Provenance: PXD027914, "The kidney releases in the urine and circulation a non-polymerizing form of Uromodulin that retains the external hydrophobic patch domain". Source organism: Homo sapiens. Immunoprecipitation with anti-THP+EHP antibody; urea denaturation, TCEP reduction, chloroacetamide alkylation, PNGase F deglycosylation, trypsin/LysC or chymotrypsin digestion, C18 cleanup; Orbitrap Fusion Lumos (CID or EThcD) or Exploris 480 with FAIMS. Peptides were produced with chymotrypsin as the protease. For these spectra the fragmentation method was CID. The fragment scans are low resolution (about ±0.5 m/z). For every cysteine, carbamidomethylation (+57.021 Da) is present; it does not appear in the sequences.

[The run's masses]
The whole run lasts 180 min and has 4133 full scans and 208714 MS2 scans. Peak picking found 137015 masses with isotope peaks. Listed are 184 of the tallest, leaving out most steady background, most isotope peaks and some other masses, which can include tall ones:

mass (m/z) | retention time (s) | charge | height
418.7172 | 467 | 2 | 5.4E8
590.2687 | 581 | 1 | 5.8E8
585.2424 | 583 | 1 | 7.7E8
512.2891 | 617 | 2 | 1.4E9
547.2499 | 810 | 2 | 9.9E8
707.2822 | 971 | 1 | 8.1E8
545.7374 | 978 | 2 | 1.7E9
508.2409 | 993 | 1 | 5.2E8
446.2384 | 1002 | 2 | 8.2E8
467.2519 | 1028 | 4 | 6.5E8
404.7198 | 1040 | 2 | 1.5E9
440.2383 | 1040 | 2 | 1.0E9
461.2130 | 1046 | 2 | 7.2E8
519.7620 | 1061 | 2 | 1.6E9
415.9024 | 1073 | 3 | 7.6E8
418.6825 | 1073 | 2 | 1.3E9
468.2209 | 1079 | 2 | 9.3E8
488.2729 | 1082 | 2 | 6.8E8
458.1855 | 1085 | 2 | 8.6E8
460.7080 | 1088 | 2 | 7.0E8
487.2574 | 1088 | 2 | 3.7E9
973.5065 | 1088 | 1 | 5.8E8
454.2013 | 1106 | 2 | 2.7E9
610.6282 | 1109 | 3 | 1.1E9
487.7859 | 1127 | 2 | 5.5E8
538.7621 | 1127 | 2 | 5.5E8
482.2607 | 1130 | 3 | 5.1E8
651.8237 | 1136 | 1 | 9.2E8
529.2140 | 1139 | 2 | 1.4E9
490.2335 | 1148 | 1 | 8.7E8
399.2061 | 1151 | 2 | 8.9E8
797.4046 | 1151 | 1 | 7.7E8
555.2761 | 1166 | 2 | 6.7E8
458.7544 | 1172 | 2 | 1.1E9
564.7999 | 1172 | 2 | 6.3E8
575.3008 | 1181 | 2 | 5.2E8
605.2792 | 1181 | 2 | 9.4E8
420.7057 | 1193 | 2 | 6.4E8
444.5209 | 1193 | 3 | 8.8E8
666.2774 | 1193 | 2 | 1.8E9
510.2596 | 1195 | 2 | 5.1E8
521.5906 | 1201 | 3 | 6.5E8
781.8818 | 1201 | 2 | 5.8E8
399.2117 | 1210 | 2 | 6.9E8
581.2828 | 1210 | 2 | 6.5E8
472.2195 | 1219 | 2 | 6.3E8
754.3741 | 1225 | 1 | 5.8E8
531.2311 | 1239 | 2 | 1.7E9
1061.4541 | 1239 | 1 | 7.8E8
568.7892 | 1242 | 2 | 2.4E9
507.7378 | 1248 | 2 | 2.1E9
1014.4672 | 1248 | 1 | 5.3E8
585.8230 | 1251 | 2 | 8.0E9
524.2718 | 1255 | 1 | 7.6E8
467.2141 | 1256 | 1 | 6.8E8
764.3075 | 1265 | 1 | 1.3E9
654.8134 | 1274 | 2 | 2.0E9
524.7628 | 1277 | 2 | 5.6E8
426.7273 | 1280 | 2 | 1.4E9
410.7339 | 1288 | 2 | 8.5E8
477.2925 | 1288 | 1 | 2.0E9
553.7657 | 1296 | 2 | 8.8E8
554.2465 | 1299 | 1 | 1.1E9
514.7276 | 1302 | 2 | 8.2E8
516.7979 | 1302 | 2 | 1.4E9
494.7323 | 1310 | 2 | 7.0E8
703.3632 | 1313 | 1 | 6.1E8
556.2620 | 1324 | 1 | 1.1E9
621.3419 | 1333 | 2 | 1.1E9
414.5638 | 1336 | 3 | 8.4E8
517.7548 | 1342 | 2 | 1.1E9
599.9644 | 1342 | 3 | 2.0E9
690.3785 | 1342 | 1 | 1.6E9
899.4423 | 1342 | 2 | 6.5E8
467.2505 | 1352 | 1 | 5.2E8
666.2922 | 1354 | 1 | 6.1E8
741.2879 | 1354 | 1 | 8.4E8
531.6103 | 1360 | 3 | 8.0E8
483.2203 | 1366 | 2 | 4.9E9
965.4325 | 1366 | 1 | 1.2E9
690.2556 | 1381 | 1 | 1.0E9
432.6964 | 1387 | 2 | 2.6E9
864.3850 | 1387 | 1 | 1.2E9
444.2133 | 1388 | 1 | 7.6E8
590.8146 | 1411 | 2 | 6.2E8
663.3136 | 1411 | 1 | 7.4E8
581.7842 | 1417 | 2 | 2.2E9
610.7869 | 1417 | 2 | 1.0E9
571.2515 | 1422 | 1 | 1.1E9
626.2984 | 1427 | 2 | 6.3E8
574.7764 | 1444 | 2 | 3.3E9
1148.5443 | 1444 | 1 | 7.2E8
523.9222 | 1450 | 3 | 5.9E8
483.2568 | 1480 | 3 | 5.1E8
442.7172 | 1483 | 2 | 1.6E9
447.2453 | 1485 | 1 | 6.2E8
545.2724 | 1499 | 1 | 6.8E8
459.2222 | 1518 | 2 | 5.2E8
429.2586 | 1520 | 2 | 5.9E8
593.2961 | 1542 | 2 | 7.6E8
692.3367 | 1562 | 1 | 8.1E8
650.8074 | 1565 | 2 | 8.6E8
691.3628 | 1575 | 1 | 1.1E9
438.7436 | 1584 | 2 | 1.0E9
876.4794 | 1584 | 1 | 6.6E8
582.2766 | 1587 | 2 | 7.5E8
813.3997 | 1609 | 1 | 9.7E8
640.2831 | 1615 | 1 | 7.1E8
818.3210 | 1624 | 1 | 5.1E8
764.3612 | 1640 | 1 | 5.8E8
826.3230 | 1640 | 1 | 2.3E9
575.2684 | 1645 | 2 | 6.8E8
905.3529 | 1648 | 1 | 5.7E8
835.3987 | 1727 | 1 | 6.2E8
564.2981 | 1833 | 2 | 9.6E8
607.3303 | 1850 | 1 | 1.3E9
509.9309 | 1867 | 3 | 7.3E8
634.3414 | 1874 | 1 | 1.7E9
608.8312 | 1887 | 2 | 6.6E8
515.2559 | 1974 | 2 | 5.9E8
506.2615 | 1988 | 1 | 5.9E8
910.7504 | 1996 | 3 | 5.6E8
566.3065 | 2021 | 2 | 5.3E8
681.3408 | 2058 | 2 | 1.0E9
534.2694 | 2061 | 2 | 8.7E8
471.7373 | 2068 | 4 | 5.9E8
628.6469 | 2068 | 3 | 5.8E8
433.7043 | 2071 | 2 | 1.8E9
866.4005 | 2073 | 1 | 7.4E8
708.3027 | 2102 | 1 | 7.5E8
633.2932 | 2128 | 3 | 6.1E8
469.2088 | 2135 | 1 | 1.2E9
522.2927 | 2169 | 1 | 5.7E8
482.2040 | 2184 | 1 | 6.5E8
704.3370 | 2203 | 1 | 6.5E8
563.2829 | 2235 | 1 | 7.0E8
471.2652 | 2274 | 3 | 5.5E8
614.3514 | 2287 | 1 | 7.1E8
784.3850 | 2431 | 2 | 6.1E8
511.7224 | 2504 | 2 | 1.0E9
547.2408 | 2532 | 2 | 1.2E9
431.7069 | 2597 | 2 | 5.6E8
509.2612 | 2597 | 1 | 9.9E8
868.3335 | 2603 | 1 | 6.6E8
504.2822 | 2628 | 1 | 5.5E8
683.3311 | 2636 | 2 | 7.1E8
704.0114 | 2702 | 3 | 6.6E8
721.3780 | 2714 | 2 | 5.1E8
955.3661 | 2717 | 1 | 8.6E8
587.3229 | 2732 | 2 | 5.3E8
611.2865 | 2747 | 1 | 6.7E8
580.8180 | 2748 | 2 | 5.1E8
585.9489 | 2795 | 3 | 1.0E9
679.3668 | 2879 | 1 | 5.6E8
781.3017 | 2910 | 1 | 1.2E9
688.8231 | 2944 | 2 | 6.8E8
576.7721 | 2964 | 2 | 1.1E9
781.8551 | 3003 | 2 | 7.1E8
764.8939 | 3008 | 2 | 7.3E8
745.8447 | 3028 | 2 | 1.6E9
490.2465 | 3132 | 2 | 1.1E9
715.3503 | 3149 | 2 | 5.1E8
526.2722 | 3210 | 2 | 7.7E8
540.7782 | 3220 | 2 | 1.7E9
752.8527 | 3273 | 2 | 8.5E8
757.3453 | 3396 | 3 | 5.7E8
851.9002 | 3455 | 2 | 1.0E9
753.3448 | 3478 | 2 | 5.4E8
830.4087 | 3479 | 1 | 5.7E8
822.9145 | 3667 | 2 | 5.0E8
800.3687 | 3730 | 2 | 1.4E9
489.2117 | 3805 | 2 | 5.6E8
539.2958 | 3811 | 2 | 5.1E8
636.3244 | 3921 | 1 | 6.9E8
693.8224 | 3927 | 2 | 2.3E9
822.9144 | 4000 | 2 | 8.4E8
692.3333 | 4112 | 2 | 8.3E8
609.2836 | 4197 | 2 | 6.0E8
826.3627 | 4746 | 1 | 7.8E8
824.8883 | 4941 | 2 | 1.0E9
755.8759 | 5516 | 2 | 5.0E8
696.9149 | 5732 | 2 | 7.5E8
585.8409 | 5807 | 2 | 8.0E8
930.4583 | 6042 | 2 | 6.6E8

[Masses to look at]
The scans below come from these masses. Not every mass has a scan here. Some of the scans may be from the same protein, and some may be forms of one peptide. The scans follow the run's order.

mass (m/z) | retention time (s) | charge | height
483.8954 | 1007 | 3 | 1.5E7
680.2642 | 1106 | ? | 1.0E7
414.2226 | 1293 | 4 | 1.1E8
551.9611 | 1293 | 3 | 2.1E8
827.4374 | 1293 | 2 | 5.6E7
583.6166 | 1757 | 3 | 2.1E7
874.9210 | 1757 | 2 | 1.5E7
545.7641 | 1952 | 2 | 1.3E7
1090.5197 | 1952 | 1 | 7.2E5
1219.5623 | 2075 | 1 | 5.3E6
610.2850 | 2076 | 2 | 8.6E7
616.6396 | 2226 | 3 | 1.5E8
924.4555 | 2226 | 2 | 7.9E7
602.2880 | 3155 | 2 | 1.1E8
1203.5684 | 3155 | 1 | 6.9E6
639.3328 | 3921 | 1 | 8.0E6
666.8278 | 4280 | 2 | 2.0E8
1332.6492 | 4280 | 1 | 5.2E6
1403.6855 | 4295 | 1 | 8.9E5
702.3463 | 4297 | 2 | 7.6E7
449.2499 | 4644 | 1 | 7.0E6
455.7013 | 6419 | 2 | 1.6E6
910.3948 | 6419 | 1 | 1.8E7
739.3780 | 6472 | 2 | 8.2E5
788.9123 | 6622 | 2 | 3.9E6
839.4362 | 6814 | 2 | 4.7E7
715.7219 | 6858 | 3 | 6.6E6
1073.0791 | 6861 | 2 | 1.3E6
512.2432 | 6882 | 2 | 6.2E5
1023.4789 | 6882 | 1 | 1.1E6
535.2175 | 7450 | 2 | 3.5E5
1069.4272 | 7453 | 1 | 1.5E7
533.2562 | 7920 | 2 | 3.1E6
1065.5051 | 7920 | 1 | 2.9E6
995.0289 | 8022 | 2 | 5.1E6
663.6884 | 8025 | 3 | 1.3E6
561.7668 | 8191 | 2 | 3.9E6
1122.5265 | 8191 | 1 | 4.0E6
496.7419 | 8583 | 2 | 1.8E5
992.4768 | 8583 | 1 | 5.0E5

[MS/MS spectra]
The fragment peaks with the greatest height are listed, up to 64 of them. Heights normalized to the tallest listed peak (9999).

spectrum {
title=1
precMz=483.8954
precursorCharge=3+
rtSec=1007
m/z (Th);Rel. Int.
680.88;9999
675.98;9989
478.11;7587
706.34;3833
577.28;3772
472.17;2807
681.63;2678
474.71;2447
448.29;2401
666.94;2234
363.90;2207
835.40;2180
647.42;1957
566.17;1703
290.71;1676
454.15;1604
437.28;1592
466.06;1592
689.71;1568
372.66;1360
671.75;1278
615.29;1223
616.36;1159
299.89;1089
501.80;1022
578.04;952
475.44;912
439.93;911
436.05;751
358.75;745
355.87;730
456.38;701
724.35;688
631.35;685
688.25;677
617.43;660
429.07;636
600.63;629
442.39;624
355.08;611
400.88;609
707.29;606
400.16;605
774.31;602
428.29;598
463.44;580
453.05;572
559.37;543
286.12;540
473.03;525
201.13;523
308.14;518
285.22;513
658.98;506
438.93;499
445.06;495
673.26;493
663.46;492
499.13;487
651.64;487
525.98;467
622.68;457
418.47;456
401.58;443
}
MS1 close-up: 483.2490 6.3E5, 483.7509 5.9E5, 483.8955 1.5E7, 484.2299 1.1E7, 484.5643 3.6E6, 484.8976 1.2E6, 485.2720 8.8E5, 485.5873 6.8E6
What each peak is: b3 (285.22), b6^2 (308.14), b7-H2O^2 (363.90), b7^2 (372.66), b4 (400.16), b8^2 (437.28), y4 (448.29), p-H2O^3 (478.11), b9^2 (501.80), b10^2 (566.17), y5 (577.28), b6 (615.29), y11^2 (647.42), y12-H2O^2 (666.94), y12^2 (675.98), b12^2 (680.88), y6 (706.34), y6 13C (707.29), y7 (835.40)
First choice: VGKDSQEEEKTEA - 99%
Source protein: Gelsolin (GSN, P06396)

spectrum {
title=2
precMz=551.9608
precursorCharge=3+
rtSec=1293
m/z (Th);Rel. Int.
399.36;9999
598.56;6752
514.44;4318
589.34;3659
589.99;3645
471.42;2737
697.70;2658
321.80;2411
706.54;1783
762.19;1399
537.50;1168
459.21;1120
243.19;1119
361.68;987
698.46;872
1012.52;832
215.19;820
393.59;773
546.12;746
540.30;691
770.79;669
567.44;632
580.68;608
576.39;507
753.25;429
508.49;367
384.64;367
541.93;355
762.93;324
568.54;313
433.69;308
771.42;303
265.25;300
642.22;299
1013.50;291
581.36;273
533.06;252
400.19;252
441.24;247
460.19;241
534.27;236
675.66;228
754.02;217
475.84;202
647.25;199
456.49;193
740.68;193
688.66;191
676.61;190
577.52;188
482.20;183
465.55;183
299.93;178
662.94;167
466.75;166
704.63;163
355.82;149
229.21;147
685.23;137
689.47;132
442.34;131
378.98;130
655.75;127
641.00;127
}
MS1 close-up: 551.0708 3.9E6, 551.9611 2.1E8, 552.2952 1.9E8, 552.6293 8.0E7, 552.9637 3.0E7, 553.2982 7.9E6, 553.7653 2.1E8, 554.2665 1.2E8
What each peak is: a2 (215.19), b2 (243.19), y5^2 (321.80), y10^3 (399.36), b4-H2O (441.24), b4 (459.21), b4 13C (460.19), y12^3 (471.42), y8^2 (514.44), p-H2O^3 (546.12), y10-H2O^2 (589.34), y10^2 (598.56), y12-H2O^2 (697.70), y12^2 (706.54), b13^2 or y13-H2O^2 (762.19), b9 (1012.52), b9 13C (1013.50)
First choice: IETDPANRDRRTPI - 99%
Source protein: Gelsolin (GSN, P06396)

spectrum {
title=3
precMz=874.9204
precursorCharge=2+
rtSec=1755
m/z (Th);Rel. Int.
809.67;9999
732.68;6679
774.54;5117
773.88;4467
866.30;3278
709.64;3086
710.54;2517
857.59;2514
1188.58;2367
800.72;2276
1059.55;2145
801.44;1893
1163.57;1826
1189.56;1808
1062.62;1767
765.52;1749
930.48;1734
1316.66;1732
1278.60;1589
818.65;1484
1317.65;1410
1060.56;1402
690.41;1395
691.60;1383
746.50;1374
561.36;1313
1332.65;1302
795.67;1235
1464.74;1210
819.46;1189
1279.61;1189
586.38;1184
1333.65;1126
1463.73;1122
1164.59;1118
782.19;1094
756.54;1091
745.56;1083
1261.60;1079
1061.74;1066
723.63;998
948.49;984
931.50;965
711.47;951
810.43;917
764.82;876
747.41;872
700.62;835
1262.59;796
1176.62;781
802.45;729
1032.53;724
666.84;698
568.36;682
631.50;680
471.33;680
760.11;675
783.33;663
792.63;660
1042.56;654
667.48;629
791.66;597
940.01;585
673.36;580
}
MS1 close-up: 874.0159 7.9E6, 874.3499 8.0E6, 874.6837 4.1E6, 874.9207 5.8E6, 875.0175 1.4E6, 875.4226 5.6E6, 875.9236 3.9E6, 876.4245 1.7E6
What each peak is: b4 (471.33), y5 (561.36), b5-H2O (568.36), b5 (586.38), y6 (690.41), b12^2 (709.64), y13^2 (732.68), b13^2 (773.88), y14^2 (782.19), b7 (801.44), b14^2 (809.67), y7 (819.46), p-H2O^2 (866.30), b8 (930.48), y8 (948.49), b9-NH3 (1042.56), b9 (1059.55), b9 13C (1060.56), y10 (1163.57), y10 13C (1164.59), b10 (1188.58), b10 13C (1189.56), y11-NH3 (1261.60), y11-NH3 13C (1262.59), y11 (1278.60), y11 13C (1279.61), b11 (1316.66), b11 13C (1317.65), y13 (1463.73), y13 13C (1464.74)
First choice: WVGKDSQEEEKTEAL - 99%
Source protein: Gelsolin (GSN, P06396)

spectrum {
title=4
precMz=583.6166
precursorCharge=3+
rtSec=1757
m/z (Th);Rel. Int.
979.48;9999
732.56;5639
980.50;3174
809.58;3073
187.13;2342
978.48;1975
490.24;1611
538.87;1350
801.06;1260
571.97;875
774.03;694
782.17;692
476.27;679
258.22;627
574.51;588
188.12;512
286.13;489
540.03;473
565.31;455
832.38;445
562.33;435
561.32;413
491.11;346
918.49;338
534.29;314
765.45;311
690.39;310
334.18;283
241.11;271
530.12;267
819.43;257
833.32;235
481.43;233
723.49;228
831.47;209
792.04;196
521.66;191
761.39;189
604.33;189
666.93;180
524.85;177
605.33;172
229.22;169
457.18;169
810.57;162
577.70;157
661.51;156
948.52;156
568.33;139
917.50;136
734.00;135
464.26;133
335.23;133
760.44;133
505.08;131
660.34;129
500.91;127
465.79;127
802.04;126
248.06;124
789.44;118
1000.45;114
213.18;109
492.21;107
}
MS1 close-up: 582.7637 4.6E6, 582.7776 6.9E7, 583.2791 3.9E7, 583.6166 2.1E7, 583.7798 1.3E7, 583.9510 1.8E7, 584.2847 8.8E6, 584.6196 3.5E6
Same neutral mass as scan 3, in a different charge state and at about the same time. Recurring here: scan 3's b13^2, b14^2, y5, y6, y7, y13^2 and y14^2.
What each peak is: a2 (258.22), b2 (286.13), y9^2 (538.87), y5 (561.32), y6 (690.39), y13-H2O^2 (723.49), y13^2 (732.56), b13^2 (774.03), y14^2 (782.17), b14^2 (809.58), y7 (819.43)
First choice: WVGKDSQEEEKTEAL - 99%
Source protein: Gelsolin (GSN, P06396)

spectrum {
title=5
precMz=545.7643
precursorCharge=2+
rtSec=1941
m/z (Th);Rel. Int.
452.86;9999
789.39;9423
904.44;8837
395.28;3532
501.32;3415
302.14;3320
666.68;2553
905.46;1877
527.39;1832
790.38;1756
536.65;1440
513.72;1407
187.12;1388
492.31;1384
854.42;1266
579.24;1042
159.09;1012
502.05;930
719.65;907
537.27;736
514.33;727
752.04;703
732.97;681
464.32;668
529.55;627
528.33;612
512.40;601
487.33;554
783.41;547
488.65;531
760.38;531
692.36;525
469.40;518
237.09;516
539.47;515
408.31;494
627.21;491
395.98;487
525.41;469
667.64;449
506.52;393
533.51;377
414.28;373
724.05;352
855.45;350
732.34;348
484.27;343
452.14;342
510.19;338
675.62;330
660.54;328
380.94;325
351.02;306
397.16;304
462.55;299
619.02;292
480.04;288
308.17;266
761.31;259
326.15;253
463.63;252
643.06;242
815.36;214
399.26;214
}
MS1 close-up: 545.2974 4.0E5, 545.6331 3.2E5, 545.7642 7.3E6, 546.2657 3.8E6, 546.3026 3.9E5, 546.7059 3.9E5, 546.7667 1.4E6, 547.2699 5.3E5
What each peak is: a2 (159.09), b2 (187.12), y2 (237.09), b3 (302.14), y3 (308.17), y7^2 (395.28), b4 (399.26), y8^2 (452.86), y4 (464.32), a5 (484.27), b9^2 (501.32), b5 (512.40), p-H2O^2 (536.65), y5 (579.24), b6 (627.21), y6 (692.36), b7 (783.41), y7 (789.39), y7 13C (790.38), b8 (854.42), b8 13C (855.45), y8 (904.44), y8 13C (905.46)
First choice: SVDPLDRAM(ox)A - 99%
Source protein: Gelsolin (GSN, P06396)

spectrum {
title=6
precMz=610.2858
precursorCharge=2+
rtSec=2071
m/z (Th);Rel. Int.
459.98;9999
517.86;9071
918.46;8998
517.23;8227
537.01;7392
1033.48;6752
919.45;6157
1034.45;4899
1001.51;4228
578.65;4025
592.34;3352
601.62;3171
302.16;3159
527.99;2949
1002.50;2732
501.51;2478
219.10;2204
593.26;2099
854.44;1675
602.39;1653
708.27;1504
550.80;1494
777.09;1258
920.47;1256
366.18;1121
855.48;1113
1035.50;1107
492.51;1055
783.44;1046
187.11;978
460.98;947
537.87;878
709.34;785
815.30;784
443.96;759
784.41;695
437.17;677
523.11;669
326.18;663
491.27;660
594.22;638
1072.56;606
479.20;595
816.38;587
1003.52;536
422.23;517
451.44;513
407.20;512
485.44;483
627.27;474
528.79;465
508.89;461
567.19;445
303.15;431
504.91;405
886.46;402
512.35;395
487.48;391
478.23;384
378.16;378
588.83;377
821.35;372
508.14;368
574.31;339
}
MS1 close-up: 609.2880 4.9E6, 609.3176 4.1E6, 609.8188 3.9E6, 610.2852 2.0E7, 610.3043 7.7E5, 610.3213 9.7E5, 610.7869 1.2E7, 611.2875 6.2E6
Against scan 5, this peptide measures about 129.04 Da heavier. Recurring here: scan 5's b2, b3, b5, b6, b7, b8 and b9^2. Moved by the same mass: that scan's y2 to 366.18 (y3 here), y3 to 437.17 (y4 here), y4 to 593.26 (y5 here), y5 to 708.27 (y6 here), y6 to 821.35 (y7 here).
What each peak is: b2 (187.11), y2 (219.10), b3 (302.16), y3 (366.18), y4 (437.17), y8^2 (459.98), b9^2 (501.51), b5 (512.35), y9^2 (517.23), b10^2 (537.01), y5 (593.26), y5 13C (594.22), p-H2O^2 (601.62), b6 (627.27), y6 (708.27), y6 13C (709.34), b7 (783.44), y7 (821.35), b8 (854.44), b8 13C (855.48), y8 (918.46), y8 13C (919.45), b9 (1001.51), b9 13C (1002.50), y9 (1033.48), y9 13C (1034.45), b10 (1072.56)
First choice: SVDPLDRAM(ox)AE - 99%
Source protein: Gelsolin (GSN, P06396)

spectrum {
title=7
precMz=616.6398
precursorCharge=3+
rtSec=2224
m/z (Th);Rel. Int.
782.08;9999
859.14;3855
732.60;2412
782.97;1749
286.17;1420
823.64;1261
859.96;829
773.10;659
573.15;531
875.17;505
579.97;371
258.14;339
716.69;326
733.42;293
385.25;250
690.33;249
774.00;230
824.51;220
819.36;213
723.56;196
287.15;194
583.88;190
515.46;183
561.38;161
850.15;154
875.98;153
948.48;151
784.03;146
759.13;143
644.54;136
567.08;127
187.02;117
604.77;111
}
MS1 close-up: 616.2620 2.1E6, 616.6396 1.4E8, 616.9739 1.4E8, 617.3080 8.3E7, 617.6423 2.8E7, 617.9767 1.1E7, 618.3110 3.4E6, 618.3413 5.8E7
Relative to scan 4, the neutral mass is about 99.07 Da heavier. Shared peaks include that scan's y5, y6, y7, y13^2 and y14^2. Moved by the same mass, divided by the ion's charge: scan 4's b2 to 385.25 (b3 here), b13^2 to 823.64 (b14^2 here), b14^2 to 859.14 (b15^2 here).
What each peak is: a2 (258.14), b2 (286.17), b3 (385.25), y5 (561.38), b10^2 (579.97), y6 (690.33), y13^2 (732.60), y14-H2O^2 (773.10), y14^2 (782.08), y7 (819.36), b14^2 (823.64), b15^2 (859.14), y15^2 (875.17), y8 (948.48)
First choice: VWVGKDSQEEEKTEAL - 99%
Source protein: Gelsolin (GSN, P06396)

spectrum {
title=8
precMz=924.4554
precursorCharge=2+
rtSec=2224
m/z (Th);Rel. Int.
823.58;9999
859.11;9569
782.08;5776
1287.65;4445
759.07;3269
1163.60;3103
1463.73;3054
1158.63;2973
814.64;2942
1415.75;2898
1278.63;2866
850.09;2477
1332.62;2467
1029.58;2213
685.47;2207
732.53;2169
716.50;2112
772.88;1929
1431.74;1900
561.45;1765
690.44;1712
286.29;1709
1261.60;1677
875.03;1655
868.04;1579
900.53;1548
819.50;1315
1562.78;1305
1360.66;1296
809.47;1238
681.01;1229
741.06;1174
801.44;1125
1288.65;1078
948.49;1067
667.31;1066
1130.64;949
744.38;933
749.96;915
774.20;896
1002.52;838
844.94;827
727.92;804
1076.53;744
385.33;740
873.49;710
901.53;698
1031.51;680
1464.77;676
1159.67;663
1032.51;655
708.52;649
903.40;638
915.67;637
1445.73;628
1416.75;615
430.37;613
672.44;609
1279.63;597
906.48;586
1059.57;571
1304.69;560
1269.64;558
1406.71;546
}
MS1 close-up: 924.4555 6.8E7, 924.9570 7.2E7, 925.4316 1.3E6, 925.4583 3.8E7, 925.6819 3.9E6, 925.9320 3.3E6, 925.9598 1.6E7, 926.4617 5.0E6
Same neutral mass as scan 7, in a different charge state and at about the same time. Recurring here: scan 7's b15^2, y5, y6, y7, y8, y13^2, y14^2 and y15^2.
What each peak is: b2 (286.29), b3 (385.33), y5 (561.45), b6-H2O (667.31), y6-H2O (672.44), b6 (685.47), y6 (690.44), b12^2 (708.52), y13^2 (732.53), a7 (744.38), b13^2 (759.07), y14^2 (782.08), y7-H2O (801.44), y7 (819.50), b14^2 (823.58), b15^2 (859.11), y15^2 (875.03), b8 (900.53), b8 13C (901.53), p-H2O^2 (915.67), y8 (948.49), b9 (1029.58), y9-NH3 (1059.57), y9 (1076.53), a10 (1130.64), b10 (1158.63), b10 13C (1159.67), y10 (1163.60), y11-NH3 (1261.60), b11-H2O (1269.64), y11 (1278.63), y11 13C (1279.63), b11 (1287.65), b11 13C (1288.65), y12 (1406.71), b12 (1415.75), b12 13C (1416.75), y13-H2O (1445.73), y13 (1463.73), y13 13C (1464.77), y14 (1562.78)
First choice: VWVGKDSQEEEKTEAL - 99%
Source protein: Gelsolin (GSN, P06396)

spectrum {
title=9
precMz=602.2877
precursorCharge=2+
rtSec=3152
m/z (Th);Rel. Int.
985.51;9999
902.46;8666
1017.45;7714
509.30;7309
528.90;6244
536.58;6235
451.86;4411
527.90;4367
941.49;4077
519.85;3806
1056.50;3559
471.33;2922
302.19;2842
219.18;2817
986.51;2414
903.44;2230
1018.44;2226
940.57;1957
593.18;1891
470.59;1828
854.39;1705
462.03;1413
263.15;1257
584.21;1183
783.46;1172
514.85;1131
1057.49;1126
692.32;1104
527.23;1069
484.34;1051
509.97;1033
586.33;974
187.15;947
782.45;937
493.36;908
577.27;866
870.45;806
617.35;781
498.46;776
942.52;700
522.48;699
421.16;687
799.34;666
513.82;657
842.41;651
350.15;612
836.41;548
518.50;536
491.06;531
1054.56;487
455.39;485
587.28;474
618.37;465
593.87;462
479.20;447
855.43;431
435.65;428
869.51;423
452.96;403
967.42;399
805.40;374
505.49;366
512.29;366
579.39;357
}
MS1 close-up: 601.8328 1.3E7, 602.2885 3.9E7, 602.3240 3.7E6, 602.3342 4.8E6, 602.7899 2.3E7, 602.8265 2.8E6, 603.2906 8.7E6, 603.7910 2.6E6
Against scan 6, the neutral mass is about 16.00 Da lighter. Recurring here: that scan's b2, b3, b5, b7, b8 and y2. Shifted by that mass, divided by the ion's charge: that scan's b9 to 985.51, b9^2 to 493.36, b10 to 1056.50, b10^2 to 528.90, y3 to 350.15.
What each peak is: b2 (187.15), y2 (219.18), b3 (302.19), y3 (350.15), y4 (421.16), y8^2 (451.86), a5 or b9-H2O^2 (484.34), b9^2 (493.36), y9^2 (509.30), b5 (512.29), b10^2 (528.90), y5 (577.27), p-H2O^2 (593.18), y6 (692.32), b7 (783.46), y7 (805.40), b8-H2O (836.41), b8 (854.39), b8 13C (855.43), y8 (902.46), y8 13C (903.44), b9-H2O (967.42), b9 (985.51), b9 13C (986.51), y9 (1017.45), y9 13C (1018.44), b10 (1056.50), b10 13C (1057.49)
First choice: SVDPLDRAMAE - 99%
Source protein: Gelsolin (GSN, P06396)

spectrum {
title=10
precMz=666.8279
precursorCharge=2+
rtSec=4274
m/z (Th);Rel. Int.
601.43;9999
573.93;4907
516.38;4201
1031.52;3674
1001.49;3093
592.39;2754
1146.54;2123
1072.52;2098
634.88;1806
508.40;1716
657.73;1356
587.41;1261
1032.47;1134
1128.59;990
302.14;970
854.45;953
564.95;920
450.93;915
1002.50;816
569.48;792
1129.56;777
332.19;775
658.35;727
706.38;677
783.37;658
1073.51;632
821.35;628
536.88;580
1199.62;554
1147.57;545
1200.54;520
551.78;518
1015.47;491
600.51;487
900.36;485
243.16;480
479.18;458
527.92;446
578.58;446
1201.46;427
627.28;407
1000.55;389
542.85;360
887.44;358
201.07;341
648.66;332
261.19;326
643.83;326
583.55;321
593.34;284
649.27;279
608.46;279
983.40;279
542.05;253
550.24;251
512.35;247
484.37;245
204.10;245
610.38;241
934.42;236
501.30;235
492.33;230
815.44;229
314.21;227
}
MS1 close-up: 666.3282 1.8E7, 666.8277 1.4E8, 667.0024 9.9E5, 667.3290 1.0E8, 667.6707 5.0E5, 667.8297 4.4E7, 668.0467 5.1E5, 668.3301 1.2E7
Against scan 6, this peptide measures about 113.08 Da heavier. Recurring here: scan 6's b3, b5, b6, b7, b8, b9 and b10. Shifted by that mass: scan 6's y2 to 332.19 (y3 here), y3 to 479.18 (y4 here), y4 to 550.24 (y5 here), y5 to 706.38 (y6 here), y6 to 821.35 (y7 here).
What each peak is: y2-H2O (243.16), y2 (261.19), b3 (302.14), y3-H2O (314.21), y3 (332.19), y4 (479.18), a5 (484.37), b5 (512.35), y9^2 (516.38), y5 (550.24), y10-H2O^2 (564.95), y10^2 (573.93), b11-H2O^2 (592.39), b11^2 (601.43), b6 (627.28), p-H2O^2 (657.73), y6 (706.38), b7 (783.37), y7 (821.35), b8 (854.45), y8 (934.42), b9-H2O (983.40), b9 (1001.49), b9 13C (1002.50), y9 (1031.52), y9 13C (1032.47), b10 (1072.52), b10 13C (1073.51), y10-H2O (1128.59), y10 (1146.54), y10 13C (1147.57)
First choice: SVDPLDRAM(ox)AEL - 99%
Source protein: Gelsolin (GSN, P06396)

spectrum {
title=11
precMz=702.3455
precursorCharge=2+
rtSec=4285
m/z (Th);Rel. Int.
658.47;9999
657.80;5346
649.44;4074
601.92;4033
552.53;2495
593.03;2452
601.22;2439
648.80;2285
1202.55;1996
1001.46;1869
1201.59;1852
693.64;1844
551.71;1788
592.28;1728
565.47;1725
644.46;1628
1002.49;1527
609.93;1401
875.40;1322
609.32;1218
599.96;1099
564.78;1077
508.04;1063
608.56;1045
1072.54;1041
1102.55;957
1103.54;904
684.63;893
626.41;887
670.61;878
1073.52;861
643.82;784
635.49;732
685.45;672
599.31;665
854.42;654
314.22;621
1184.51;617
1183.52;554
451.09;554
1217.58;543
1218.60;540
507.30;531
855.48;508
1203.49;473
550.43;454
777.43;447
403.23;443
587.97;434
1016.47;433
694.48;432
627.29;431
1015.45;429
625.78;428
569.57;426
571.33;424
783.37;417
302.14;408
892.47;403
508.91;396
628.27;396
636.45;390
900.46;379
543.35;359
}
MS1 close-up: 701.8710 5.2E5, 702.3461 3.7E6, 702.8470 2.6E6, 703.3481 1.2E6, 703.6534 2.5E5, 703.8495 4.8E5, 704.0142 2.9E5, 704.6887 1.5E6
Relative to scan 10, this peptide measures about 71.04 Da heavier. Shared peaks include that scan's b3, b7, b8, b9 and b10. Shifted by that mass: that scan's y3 to 403.23 (y4 here), y4 to 550.43 (y5 here), y6 to 777.43 (y7 here), y7 to 892.47 (y8 here), y9 to 1102.55 (y10 here).
What each peak is: b3 (302.14), y3-H2O (314.22), y4 (403.23), y5 (550.43), y10^2 (551.71), a6 (599.31), b6-H2O or y11^2 (609.32), b12^2 (657.80), p-H2O^2 (693.64), y7 (777.43), b7 (783.37), b8 (854.42), y8-NH3 (875.40), y8 (892.47), b9 (1001.46), b10 (1072.54), b10 13C (1073.52), y10 (1102.55), b11-H2O (1183.52), b11-NH3 (1184.51), b11 (1201.59), y11 (1217.58)
First choice: SVDPLDRAM(ox)AELA - 99%
Source protein: Gelsolin (GSN, P06396)

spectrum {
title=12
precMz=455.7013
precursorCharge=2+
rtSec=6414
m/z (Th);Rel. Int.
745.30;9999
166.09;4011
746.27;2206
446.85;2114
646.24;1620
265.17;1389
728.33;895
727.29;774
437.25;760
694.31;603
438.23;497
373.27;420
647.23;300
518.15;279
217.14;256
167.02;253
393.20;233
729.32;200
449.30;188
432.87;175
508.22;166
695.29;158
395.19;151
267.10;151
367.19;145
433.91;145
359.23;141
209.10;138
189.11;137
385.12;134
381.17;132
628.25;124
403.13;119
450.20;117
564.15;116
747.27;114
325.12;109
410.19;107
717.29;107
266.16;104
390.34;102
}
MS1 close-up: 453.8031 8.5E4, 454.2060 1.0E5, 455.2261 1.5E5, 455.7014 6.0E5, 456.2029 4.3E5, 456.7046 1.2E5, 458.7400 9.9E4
What each peak is: y1 (166.09), b2 (217.14), y2 (265.17), y3 (393.20), p-H2O^2 (446.85), b4 (518.15), b5 (646.24), b5 13C (647.23), y5 (694.31), y5 13C (695.29), b6-H2O (727.29), b6-NH3 (728.33), b6-NH3 13C (729.32), b6 (745.30), b6 13C (746.27)
First choice: DTWDQVF - 95%
Source protein: Gelsolin (GSN, P06396) (or a close relative)

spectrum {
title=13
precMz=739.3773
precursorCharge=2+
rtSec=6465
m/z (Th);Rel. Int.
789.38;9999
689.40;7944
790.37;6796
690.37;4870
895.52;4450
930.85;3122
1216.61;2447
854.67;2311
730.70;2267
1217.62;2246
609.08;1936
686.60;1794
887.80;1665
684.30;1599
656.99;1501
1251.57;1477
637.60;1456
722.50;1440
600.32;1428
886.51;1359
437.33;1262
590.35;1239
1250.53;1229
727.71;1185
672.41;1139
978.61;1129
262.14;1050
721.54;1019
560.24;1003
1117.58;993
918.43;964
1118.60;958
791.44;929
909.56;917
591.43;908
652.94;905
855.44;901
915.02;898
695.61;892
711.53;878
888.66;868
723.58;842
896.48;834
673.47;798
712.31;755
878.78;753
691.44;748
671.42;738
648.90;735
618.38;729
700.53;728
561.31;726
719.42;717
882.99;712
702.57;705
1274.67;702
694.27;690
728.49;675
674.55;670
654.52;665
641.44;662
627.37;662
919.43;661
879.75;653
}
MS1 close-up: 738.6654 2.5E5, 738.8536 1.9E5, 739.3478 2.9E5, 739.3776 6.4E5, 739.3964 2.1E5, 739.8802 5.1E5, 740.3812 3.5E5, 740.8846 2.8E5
What each peak is: y2 (262.14), b5 (560.24), b6-H2O (671.42), b6-NH3 (672.41), b6 (689.40), p-H2O^2 (730.70), y7 (789.38), y8 (918.43), y8 13C (919.43), b10 (1117.58), b11 (1216.61), b11 13C (1217.62), y11 (1250.53)
First choice: VKQGFEPPSFVGW - 99%
Source protein: Gelsolin (GSN, P06396)

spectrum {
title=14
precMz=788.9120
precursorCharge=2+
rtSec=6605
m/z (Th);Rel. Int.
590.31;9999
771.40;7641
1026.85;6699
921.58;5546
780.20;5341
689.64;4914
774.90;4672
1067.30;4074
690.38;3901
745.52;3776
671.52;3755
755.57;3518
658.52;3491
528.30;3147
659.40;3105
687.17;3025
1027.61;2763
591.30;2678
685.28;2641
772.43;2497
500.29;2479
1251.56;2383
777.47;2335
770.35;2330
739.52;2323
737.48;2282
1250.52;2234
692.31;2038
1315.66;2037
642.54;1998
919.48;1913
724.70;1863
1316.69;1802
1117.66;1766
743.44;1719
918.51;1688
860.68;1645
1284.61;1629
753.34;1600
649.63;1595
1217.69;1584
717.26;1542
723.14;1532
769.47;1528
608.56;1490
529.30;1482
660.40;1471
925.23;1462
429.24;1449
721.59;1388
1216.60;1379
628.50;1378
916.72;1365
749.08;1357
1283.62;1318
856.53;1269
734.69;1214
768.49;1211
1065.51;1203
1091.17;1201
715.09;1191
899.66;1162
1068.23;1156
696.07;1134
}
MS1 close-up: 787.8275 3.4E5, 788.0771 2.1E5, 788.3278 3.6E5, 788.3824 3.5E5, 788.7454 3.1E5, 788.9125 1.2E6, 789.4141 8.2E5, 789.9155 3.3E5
Compared with scan 13, the neutral mass is about 99.07 Da heavier. The peaks in common include that scan's y8 and y11. Moved by the same mass: scan 13's b10 to 1216.60 (b11 here), b11 to 1315.66 (b12 here).
What each peak is: b12^2 (658.52), b13^2 (687.17), y6 (692.31), y13^2 (739.52), b7-H2O (770.35), p-H2O^2 (780.20), y8 (918.51), y9 (1065.51), b11 (1216.60), y11 (1250.52), b12 (1315.66), b12 13C (1316.69)
First choice: VVKQGFEPPSFVGW - 99%
Source protein: Gelsolin (GSN, P06396)

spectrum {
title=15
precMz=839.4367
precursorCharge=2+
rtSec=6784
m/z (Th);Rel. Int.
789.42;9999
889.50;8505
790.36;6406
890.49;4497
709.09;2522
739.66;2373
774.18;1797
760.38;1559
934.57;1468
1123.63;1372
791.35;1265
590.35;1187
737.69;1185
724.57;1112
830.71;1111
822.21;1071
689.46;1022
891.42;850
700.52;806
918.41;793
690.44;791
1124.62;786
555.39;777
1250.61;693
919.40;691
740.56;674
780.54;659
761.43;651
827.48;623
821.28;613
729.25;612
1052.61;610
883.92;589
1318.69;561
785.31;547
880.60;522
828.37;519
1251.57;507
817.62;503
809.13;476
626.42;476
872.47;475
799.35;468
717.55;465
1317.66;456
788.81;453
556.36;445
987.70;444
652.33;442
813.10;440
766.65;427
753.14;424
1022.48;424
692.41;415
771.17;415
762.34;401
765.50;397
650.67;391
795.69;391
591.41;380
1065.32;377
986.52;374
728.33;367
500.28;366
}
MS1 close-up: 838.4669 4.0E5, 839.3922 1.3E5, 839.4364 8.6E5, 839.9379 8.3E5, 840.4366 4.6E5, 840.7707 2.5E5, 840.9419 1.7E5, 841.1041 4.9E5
Relative to scan 14, the neutral mass is about 101.05 Da heavier. Shared peaks include that scan's y6, y8, y11 and y13^2. Moved by the same mass, divided by the ion's charge: scan 14's b11 to 1317.66 (b12 here), b12^2 to 709.09 (b13^2 here), b13^2 to 737.69 (b14^2 here).
What each peak is: y6 (692.41), b13^2 (709.09), b14^2 (737.69), y13^2 (739.66), b7 (760.38), b7 13C (761.43), y7 (789.42), y7 13C (790.36), p-H2O^2 (830.71), b8-NH3 (872.47), b8 (889.50), b8 13C (890.49), y8 (918.41), b9 (986.52), y11 (1250.61), y11 13C (1251.57), b12 (1317.66)
First choice: TVVKQGFEPPSFVGW - 99%
Source protein: Gelsolin (GSN, P06396)

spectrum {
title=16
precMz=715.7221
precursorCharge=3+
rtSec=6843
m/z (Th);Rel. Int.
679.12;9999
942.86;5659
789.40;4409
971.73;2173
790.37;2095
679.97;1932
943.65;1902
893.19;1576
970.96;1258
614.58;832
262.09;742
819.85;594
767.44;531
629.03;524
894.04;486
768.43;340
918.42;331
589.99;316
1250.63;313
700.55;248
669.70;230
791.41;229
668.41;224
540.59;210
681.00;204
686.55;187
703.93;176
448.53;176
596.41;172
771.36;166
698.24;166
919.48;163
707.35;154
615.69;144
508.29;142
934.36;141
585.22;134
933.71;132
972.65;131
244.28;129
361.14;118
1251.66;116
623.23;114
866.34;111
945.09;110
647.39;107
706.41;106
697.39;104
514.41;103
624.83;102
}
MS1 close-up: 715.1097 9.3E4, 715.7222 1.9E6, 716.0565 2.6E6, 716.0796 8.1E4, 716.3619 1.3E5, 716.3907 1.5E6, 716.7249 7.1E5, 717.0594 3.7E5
Relative to scan 15, the neutral mass is about 467.29 Da heavier. Recurring here: scan 15's y7, y8 and y11. Shifted by that mass, divided by the ion's charge: that scan's b13^2 to 942.86 (b17^2 here), b14^2 to 970.96 (b18^2 here).
What each peak is: y2 (262.09), b11^2 (614.58), b17^3 (629.03), b6 (668.41), b12^2 (679.12), b7 (767.44), b7 13C (768.43), y7 (789.40), y7 13C (790.37), b16^2 (893.19), y8 (918.42), y8 13C (919.48), b17^2 (942.86), b18^2 (970.96), y11 (1250.63), y11 13C (1251.66)
First choice: RTPITVVKQGFEPPSFVGW - 99%
Source protein: Gelsolin (GSN, P06396)

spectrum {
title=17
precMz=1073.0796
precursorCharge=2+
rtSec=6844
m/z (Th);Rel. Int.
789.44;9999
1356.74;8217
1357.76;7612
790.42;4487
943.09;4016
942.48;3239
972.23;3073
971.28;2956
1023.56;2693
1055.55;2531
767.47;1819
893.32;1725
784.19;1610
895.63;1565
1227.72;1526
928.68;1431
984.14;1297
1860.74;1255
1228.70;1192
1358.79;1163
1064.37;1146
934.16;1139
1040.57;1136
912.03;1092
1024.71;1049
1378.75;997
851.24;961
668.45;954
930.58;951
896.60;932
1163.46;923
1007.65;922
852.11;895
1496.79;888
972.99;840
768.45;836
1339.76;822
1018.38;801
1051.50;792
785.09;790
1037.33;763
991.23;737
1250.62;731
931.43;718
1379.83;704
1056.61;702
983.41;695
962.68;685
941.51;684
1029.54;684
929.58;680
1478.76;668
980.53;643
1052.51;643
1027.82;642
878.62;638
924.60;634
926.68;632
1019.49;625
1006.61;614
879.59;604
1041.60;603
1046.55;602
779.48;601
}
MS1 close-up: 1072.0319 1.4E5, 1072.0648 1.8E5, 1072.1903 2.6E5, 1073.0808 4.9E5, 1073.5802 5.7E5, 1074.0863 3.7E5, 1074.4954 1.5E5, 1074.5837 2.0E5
Same neutral mass as scan 16, at another charge and at about the same time. Recurring here: that scan's b6, b7, b17^2, b18^2, y7 and y11.
What each peak is: b6 (668.45), b7 (767.47), b7 13C (768.45), y7 (789.44), y7 13C (790.42), b8-NH3 (878.62), b8 (895.63), b8 13C (896.60), b17^2 (942.48), b18^2 (971.28), b9-NH3 (1006.61), b9 (1023.56), b9 13C (1024.71), p-H2O^2 (1064.37), b11 (1227.72), b11 13C (1228.70), y11 (1250.62), b12-NH3 (1339.76), b12 (1356.74), b12 13C (1357.76), y12 (1378.75), y12 13C (1379.83)
First choice: RTPITVVKQGFEPPSFVGW - 99%
Source protein: Gelsolin (GSN, P06396)

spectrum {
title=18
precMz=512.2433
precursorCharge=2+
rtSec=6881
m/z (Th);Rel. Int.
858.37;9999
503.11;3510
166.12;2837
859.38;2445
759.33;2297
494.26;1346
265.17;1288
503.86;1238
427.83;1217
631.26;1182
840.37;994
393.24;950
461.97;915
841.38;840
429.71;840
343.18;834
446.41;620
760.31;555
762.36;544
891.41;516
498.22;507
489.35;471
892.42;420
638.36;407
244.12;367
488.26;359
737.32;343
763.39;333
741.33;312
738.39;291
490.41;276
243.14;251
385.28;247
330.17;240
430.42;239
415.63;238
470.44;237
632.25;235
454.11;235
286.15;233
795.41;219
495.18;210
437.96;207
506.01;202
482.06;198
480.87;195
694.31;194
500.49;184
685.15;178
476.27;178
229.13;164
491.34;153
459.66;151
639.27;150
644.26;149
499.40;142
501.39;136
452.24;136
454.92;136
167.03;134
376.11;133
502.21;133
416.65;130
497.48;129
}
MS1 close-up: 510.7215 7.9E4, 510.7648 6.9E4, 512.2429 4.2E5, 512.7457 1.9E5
Relative to scan 12, this peptide measures about 113.08 Da heavier. Recurring here: scan 12's y1, y2 and y3. Shifted by that mass: that scan's b2 to 330.17 (b3 here), b4 to 631.26 (b5 here), b5 to 759.33 (b6 here), b6 to 858.37 (b7 here).
What each peak is: y1 (166.12), y2 (265.17), b3 (330.17), y3 (393.24), a4 (488.26), b4-H2O (498.22), b4-H2O 13C (499.40), p-H2O^2 (503.11), b5 (631.26), b5 13C (632.25), b6-H2O (741.33), b6 (759.33), b6 13C (760.31), y6 (795.41), b7-H2O (840.37), b7 (858.37), b7 13C (859.38)
First choice: LDTWDQVF - 95%
Source protein: Gelsolin (GSN, P06396) (or a close relative)

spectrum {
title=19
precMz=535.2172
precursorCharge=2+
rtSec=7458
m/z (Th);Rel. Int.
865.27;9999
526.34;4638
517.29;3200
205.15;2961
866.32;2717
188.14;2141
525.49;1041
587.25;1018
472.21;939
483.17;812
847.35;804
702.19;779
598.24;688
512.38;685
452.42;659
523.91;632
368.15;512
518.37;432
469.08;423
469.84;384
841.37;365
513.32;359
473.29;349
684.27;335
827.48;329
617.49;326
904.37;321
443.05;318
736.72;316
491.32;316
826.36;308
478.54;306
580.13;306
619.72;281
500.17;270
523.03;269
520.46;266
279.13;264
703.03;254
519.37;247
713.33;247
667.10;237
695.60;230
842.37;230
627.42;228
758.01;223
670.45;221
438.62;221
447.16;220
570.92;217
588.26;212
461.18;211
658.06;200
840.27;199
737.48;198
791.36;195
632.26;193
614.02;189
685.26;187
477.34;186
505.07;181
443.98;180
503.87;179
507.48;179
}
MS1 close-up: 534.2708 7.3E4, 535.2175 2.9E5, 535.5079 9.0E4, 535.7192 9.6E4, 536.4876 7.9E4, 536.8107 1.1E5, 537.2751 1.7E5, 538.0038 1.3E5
What each peak is: y1-NH3 (188.14), y1 (205.15), y2 (368.15), b4 (472.21), b4 13C (473.29), y3 (483.17), p-H2O^2 (526.34), y4-H2O (580.13), b5 (587.25), b5 13C (588.26), y4 (598.24), b6-H2O (684.27), b6 (702.19), b6 13C (703.03), y5 (713.33), b7-H2O (847.35), b7 (865.27), b7 13C (866.32)
First choice: LGWDDDYW - 99%
Source protein: Gelsolin (GSN, P06396)

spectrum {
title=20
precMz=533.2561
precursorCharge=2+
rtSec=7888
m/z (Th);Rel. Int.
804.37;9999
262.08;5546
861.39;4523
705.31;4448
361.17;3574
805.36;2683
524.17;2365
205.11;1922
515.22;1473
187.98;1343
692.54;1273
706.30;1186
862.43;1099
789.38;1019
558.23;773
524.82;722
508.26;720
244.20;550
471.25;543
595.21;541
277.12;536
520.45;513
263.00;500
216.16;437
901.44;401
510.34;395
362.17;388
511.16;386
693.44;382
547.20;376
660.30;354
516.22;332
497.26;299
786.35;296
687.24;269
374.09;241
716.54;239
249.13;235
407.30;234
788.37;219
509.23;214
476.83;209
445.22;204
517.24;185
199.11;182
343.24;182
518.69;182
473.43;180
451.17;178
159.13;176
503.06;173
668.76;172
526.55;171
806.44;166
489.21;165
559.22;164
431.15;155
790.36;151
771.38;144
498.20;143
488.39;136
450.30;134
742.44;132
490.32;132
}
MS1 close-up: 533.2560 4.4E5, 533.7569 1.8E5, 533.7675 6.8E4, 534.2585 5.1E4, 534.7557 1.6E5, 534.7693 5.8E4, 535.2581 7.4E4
Relative to scan 13, this peptide measures about 412.24 Da lighter. The peaks in common include scan 13's y2 and y7. Shifted by that mass: that scan's b6 to 277.12 (b2 here), b10 to 705.31 (b6 here), b11 to 804.37 (b7 here).
What each peak is: y1 (205.11), y2-H2O (244.20), a2 (249.13), y2 (262.08), b2 (277.12), y3 (361.17), y3 13C (362.17), b3 (374.09), b4 (471.25), y4 (508.26), y4 13C (509.23), p-H2O^2 (524.17), b5 (558.23), b5 13C (559.22), y5 (595.21), b6-H2O (687.24), b6 (705.31), b6 13C (706.30), b7-H2O (786.35), y7 (789.38), y7 13C (790.36), b7 (804.37), b7 13C (805.36), b8 (861.39), b8 13C (862.43)
First choice: FEPPSFVGW - 99%
Source protein: Gelsolin (GSN, P06396)

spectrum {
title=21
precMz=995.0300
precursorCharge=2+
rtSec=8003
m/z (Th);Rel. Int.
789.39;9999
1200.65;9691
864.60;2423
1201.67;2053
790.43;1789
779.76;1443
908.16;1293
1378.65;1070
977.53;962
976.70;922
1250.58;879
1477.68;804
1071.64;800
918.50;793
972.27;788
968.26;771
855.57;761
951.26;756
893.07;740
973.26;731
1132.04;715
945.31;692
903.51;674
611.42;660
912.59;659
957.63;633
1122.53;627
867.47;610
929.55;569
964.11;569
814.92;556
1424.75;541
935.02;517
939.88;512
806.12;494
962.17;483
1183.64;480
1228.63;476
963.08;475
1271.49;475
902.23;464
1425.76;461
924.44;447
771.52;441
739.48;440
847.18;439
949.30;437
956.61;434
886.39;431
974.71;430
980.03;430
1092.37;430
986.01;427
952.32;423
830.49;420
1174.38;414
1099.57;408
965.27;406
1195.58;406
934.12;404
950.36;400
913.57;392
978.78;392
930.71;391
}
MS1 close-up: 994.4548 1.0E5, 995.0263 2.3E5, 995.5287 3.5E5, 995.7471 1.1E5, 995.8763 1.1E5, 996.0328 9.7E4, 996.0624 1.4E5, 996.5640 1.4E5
Relative to scan 16, the neutral mass is about 156.10 Da lighter. Recurring here: scan 16's y7, y8 and y11. Shifted by that mass, divided by the ion's charge: that scan's b7 to 611.42 (b6 here), b17^2 to 864.60 (b16^2 here).
What each peak is: b6 (611.42), b7 (739.48), y7 (789.39), y7 13C (790.43), b16^2 (864.60), b8 (867.47), y8 (918.50), b10 (1071.64), y10 (1122.53), b11-NH3 (1183.64), b11 (1200.65), b11 13C (1201.67), y11 (1250.58), y12 (1378.65), y13 (1477.68)
First choice: TPITVVKQGFEPPSFVGW - 99%
Source protein: Gelsolin (GSN, P06396)

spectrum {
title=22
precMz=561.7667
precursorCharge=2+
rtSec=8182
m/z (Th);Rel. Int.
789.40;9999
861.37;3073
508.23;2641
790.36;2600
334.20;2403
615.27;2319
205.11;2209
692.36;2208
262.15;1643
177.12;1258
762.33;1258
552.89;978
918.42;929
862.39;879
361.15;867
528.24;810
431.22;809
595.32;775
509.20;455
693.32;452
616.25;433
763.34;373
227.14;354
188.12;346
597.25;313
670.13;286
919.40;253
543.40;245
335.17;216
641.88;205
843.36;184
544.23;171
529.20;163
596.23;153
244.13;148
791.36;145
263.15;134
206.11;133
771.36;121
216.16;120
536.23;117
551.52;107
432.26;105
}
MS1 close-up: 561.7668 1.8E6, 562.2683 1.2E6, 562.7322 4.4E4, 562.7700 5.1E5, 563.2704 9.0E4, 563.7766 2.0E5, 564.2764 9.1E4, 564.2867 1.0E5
Relative to scan 20, the neutral mass is about 57.02 Da heavier. Recurring here: scan 20's y2, y3, y4, y5 and y7. Moved by the same mass: scan 20's b2 to 334.20 (b3 here), b3 to 431.22 (b4 here), b4 to 528.24 (b5 here), b5 to 615.27 (b6 here), b6 to 762.33 (b7 here).
What each peak is: a2 (177.12), y1 or b2 (205.11), y2-H2O (244.13), y2 (262.15), b3 (334.20), y3 (361.15), b4 (431.22), b4 13C (432.26), y4 (508.23), y4 13C (509.20), b5 (528.24), b5 13C (529.20), p-H2O^2 (552.89), y5 (595.32), y5 13C (596.23), b6-H2O (597.25), b6 (615.27), b6 13C (616.25), y6 (692.36), y6 13C (693.32), b7 (762.33), b7 13C (763.34), y7-H2O (771.36), y7 (789.40), y7 13C (790.36), b8-H2O (843.36), b8 (861.37), b8 13C (862.39), y8 or b9 (918.42)
First choice: GFEPPSFVGW - 99%
Source protein: Gelsolin (GSN, P06396)

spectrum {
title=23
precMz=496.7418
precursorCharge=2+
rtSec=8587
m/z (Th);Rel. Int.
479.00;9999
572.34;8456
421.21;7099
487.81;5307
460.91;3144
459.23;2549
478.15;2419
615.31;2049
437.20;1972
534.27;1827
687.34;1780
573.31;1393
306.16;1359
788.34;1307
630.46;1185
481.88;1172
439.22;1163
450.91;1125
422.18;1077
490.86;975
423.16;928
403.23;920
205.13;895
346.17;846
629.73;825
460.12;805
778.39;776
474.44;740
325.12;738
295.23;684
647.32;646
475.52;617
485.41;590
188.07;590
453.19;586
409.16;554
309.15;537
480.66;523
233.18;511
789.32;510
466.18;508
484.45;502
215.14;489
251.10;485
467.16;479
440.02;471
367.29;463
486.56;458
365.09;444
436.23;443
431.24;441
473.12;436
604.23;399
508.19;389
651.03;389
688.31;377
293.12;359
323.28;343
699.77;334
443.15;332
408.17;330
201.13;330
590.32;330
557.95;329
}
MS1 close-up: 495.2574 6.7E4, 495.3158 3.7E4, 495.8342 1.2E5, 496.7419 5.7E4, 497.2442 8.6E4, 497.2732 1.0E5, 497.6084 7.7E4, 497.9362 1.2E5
What each peak is: y1 (205.13), b2 (215.14), y2 (306.16), b3 (346.17), y3-H2O (403.23), y3 (421.21), y3 13C (422.18), a4 (431.24), b4 (459.23), b4 13C (460.12), p-H2O^2 (487.81), y4 (534.27), b5 (572.34), b5 13C (573.31), y5 (647.32), b6 (687.34), b6 13C (688.31), y6 (778.39), b7 (788.34), b7 13C (789.32)
First choice: DVMLLDTW - 99%
Source protein: Gelsolin (GSN, P06396) (or a close relative)

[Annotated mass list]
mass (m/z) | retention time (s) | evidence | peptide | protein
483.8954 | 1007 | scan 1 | VGKDSQEEEKTEA | GSN
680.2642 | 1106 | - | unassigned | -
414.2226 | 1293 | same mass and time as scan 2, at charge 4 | IETDPANRDRRTPI | GSN
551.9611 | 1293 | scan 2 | IETDPANRDRRTPI | GSN
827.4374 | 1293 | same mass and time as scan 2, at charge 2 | IETDPANRDRRTPI | GSN
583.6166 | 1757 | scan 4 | WVGKDSQEEEKTEAL | GSN
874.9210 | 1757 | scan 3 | WVGKDSQEEEKTEAL | GSN
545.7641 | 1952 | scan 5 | SVDPLDRAM(ox)A | GSN
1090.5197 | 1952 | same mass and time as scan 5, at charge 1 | SVDPLDRAM(ox)A | GSN
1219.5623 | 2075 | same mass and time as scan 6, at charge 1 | SVDPLDRAM(ox)AE | GSN
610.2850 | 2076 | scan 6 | SVDPLDRAM(ox)AE | GSN
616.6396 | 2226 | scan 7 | VWVGKDSQEEEKTEAL | GSN
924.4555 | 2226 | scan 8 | VWVGKDSQEEEKTEAL | GSN
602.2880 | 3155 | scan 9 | SVDPLDRAMAE | GSN
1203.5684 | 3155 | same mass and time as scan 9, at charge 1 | SVDPLDRAMAE | GSN
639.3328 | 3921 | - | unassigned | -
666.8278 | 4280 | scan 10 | SVDPLDRAM(ox)AEL | GSN
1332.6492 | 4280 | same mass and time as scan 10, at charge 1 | SVDPLDRAM(ox)AEL | GSN
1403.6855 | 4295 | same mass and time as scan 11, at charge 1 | SVDPLDRAM(ox)AELA | GSN
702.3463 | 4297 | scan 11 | SVDPLDRAM(ox)AELA | GSN
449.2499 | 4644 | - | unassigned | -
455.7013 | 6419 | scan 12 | DTWDQVF | GSN (or a close relative)
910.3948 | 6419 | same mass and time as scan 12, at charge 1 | DTWDQVF | GSN (or a close relative)
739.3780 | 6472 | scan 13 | VKQGFEPPSFVGW | GSN
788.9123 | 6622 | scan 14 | VVKQGFEPPSFVGW | GSN
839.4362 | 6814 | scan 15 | TVVKQGFEPPSFVGW | GSN
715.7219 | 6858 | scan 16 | RTPITVVKQGFEPPSFVGW | GSN
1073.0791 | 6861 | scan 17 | RTPITVVKQGFEPPSFVGW | GSN
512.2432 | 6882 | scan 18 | LDTWDQVF | GSN (or a close relative)
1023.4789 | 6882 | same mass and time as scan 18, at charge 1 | LDTWDQVF | GSN (or a close relative)
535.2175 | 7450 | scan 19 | LGWDDDYW | GSN
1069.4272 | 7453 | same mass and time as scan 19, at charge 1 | LGWDDDYW | GSN
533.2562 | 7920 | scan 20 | FEPPSFVGW | GSN
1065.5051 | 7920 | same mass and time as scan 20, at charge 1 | FEPPSFVGW | GSN
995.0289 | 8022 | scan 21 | TPITVVKQGFEPPSFVGW | GSN
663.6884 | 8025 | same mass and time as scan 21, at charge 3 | TPITVVKQGFEPPSFVGW | GSN
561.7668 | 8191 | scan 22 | GFEPPSFVGW | GSN
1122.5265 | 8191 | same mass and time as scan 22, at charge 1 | GFEPPSFVGW | GSN
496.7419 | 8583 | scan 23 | DVMLLDTW | GSN (or a close relative)
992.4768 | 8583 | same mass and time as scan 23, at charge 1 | DVMLLDTW | GSN (or a close relative)

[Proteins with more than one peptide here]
- Scans 1, 2, 3, 4, 5, 6, 7, 8, 9, 10, 11, 12, 13, 14, 15, 16, 17, 18, 19, 20, 21, 22 and 23: 19 peptides of Gelsolin (GSN, P06396). These scans cover residues 697-724, 731-759 and 761-781 of its 782 residues. 3 of the peptides could also come from a close relative.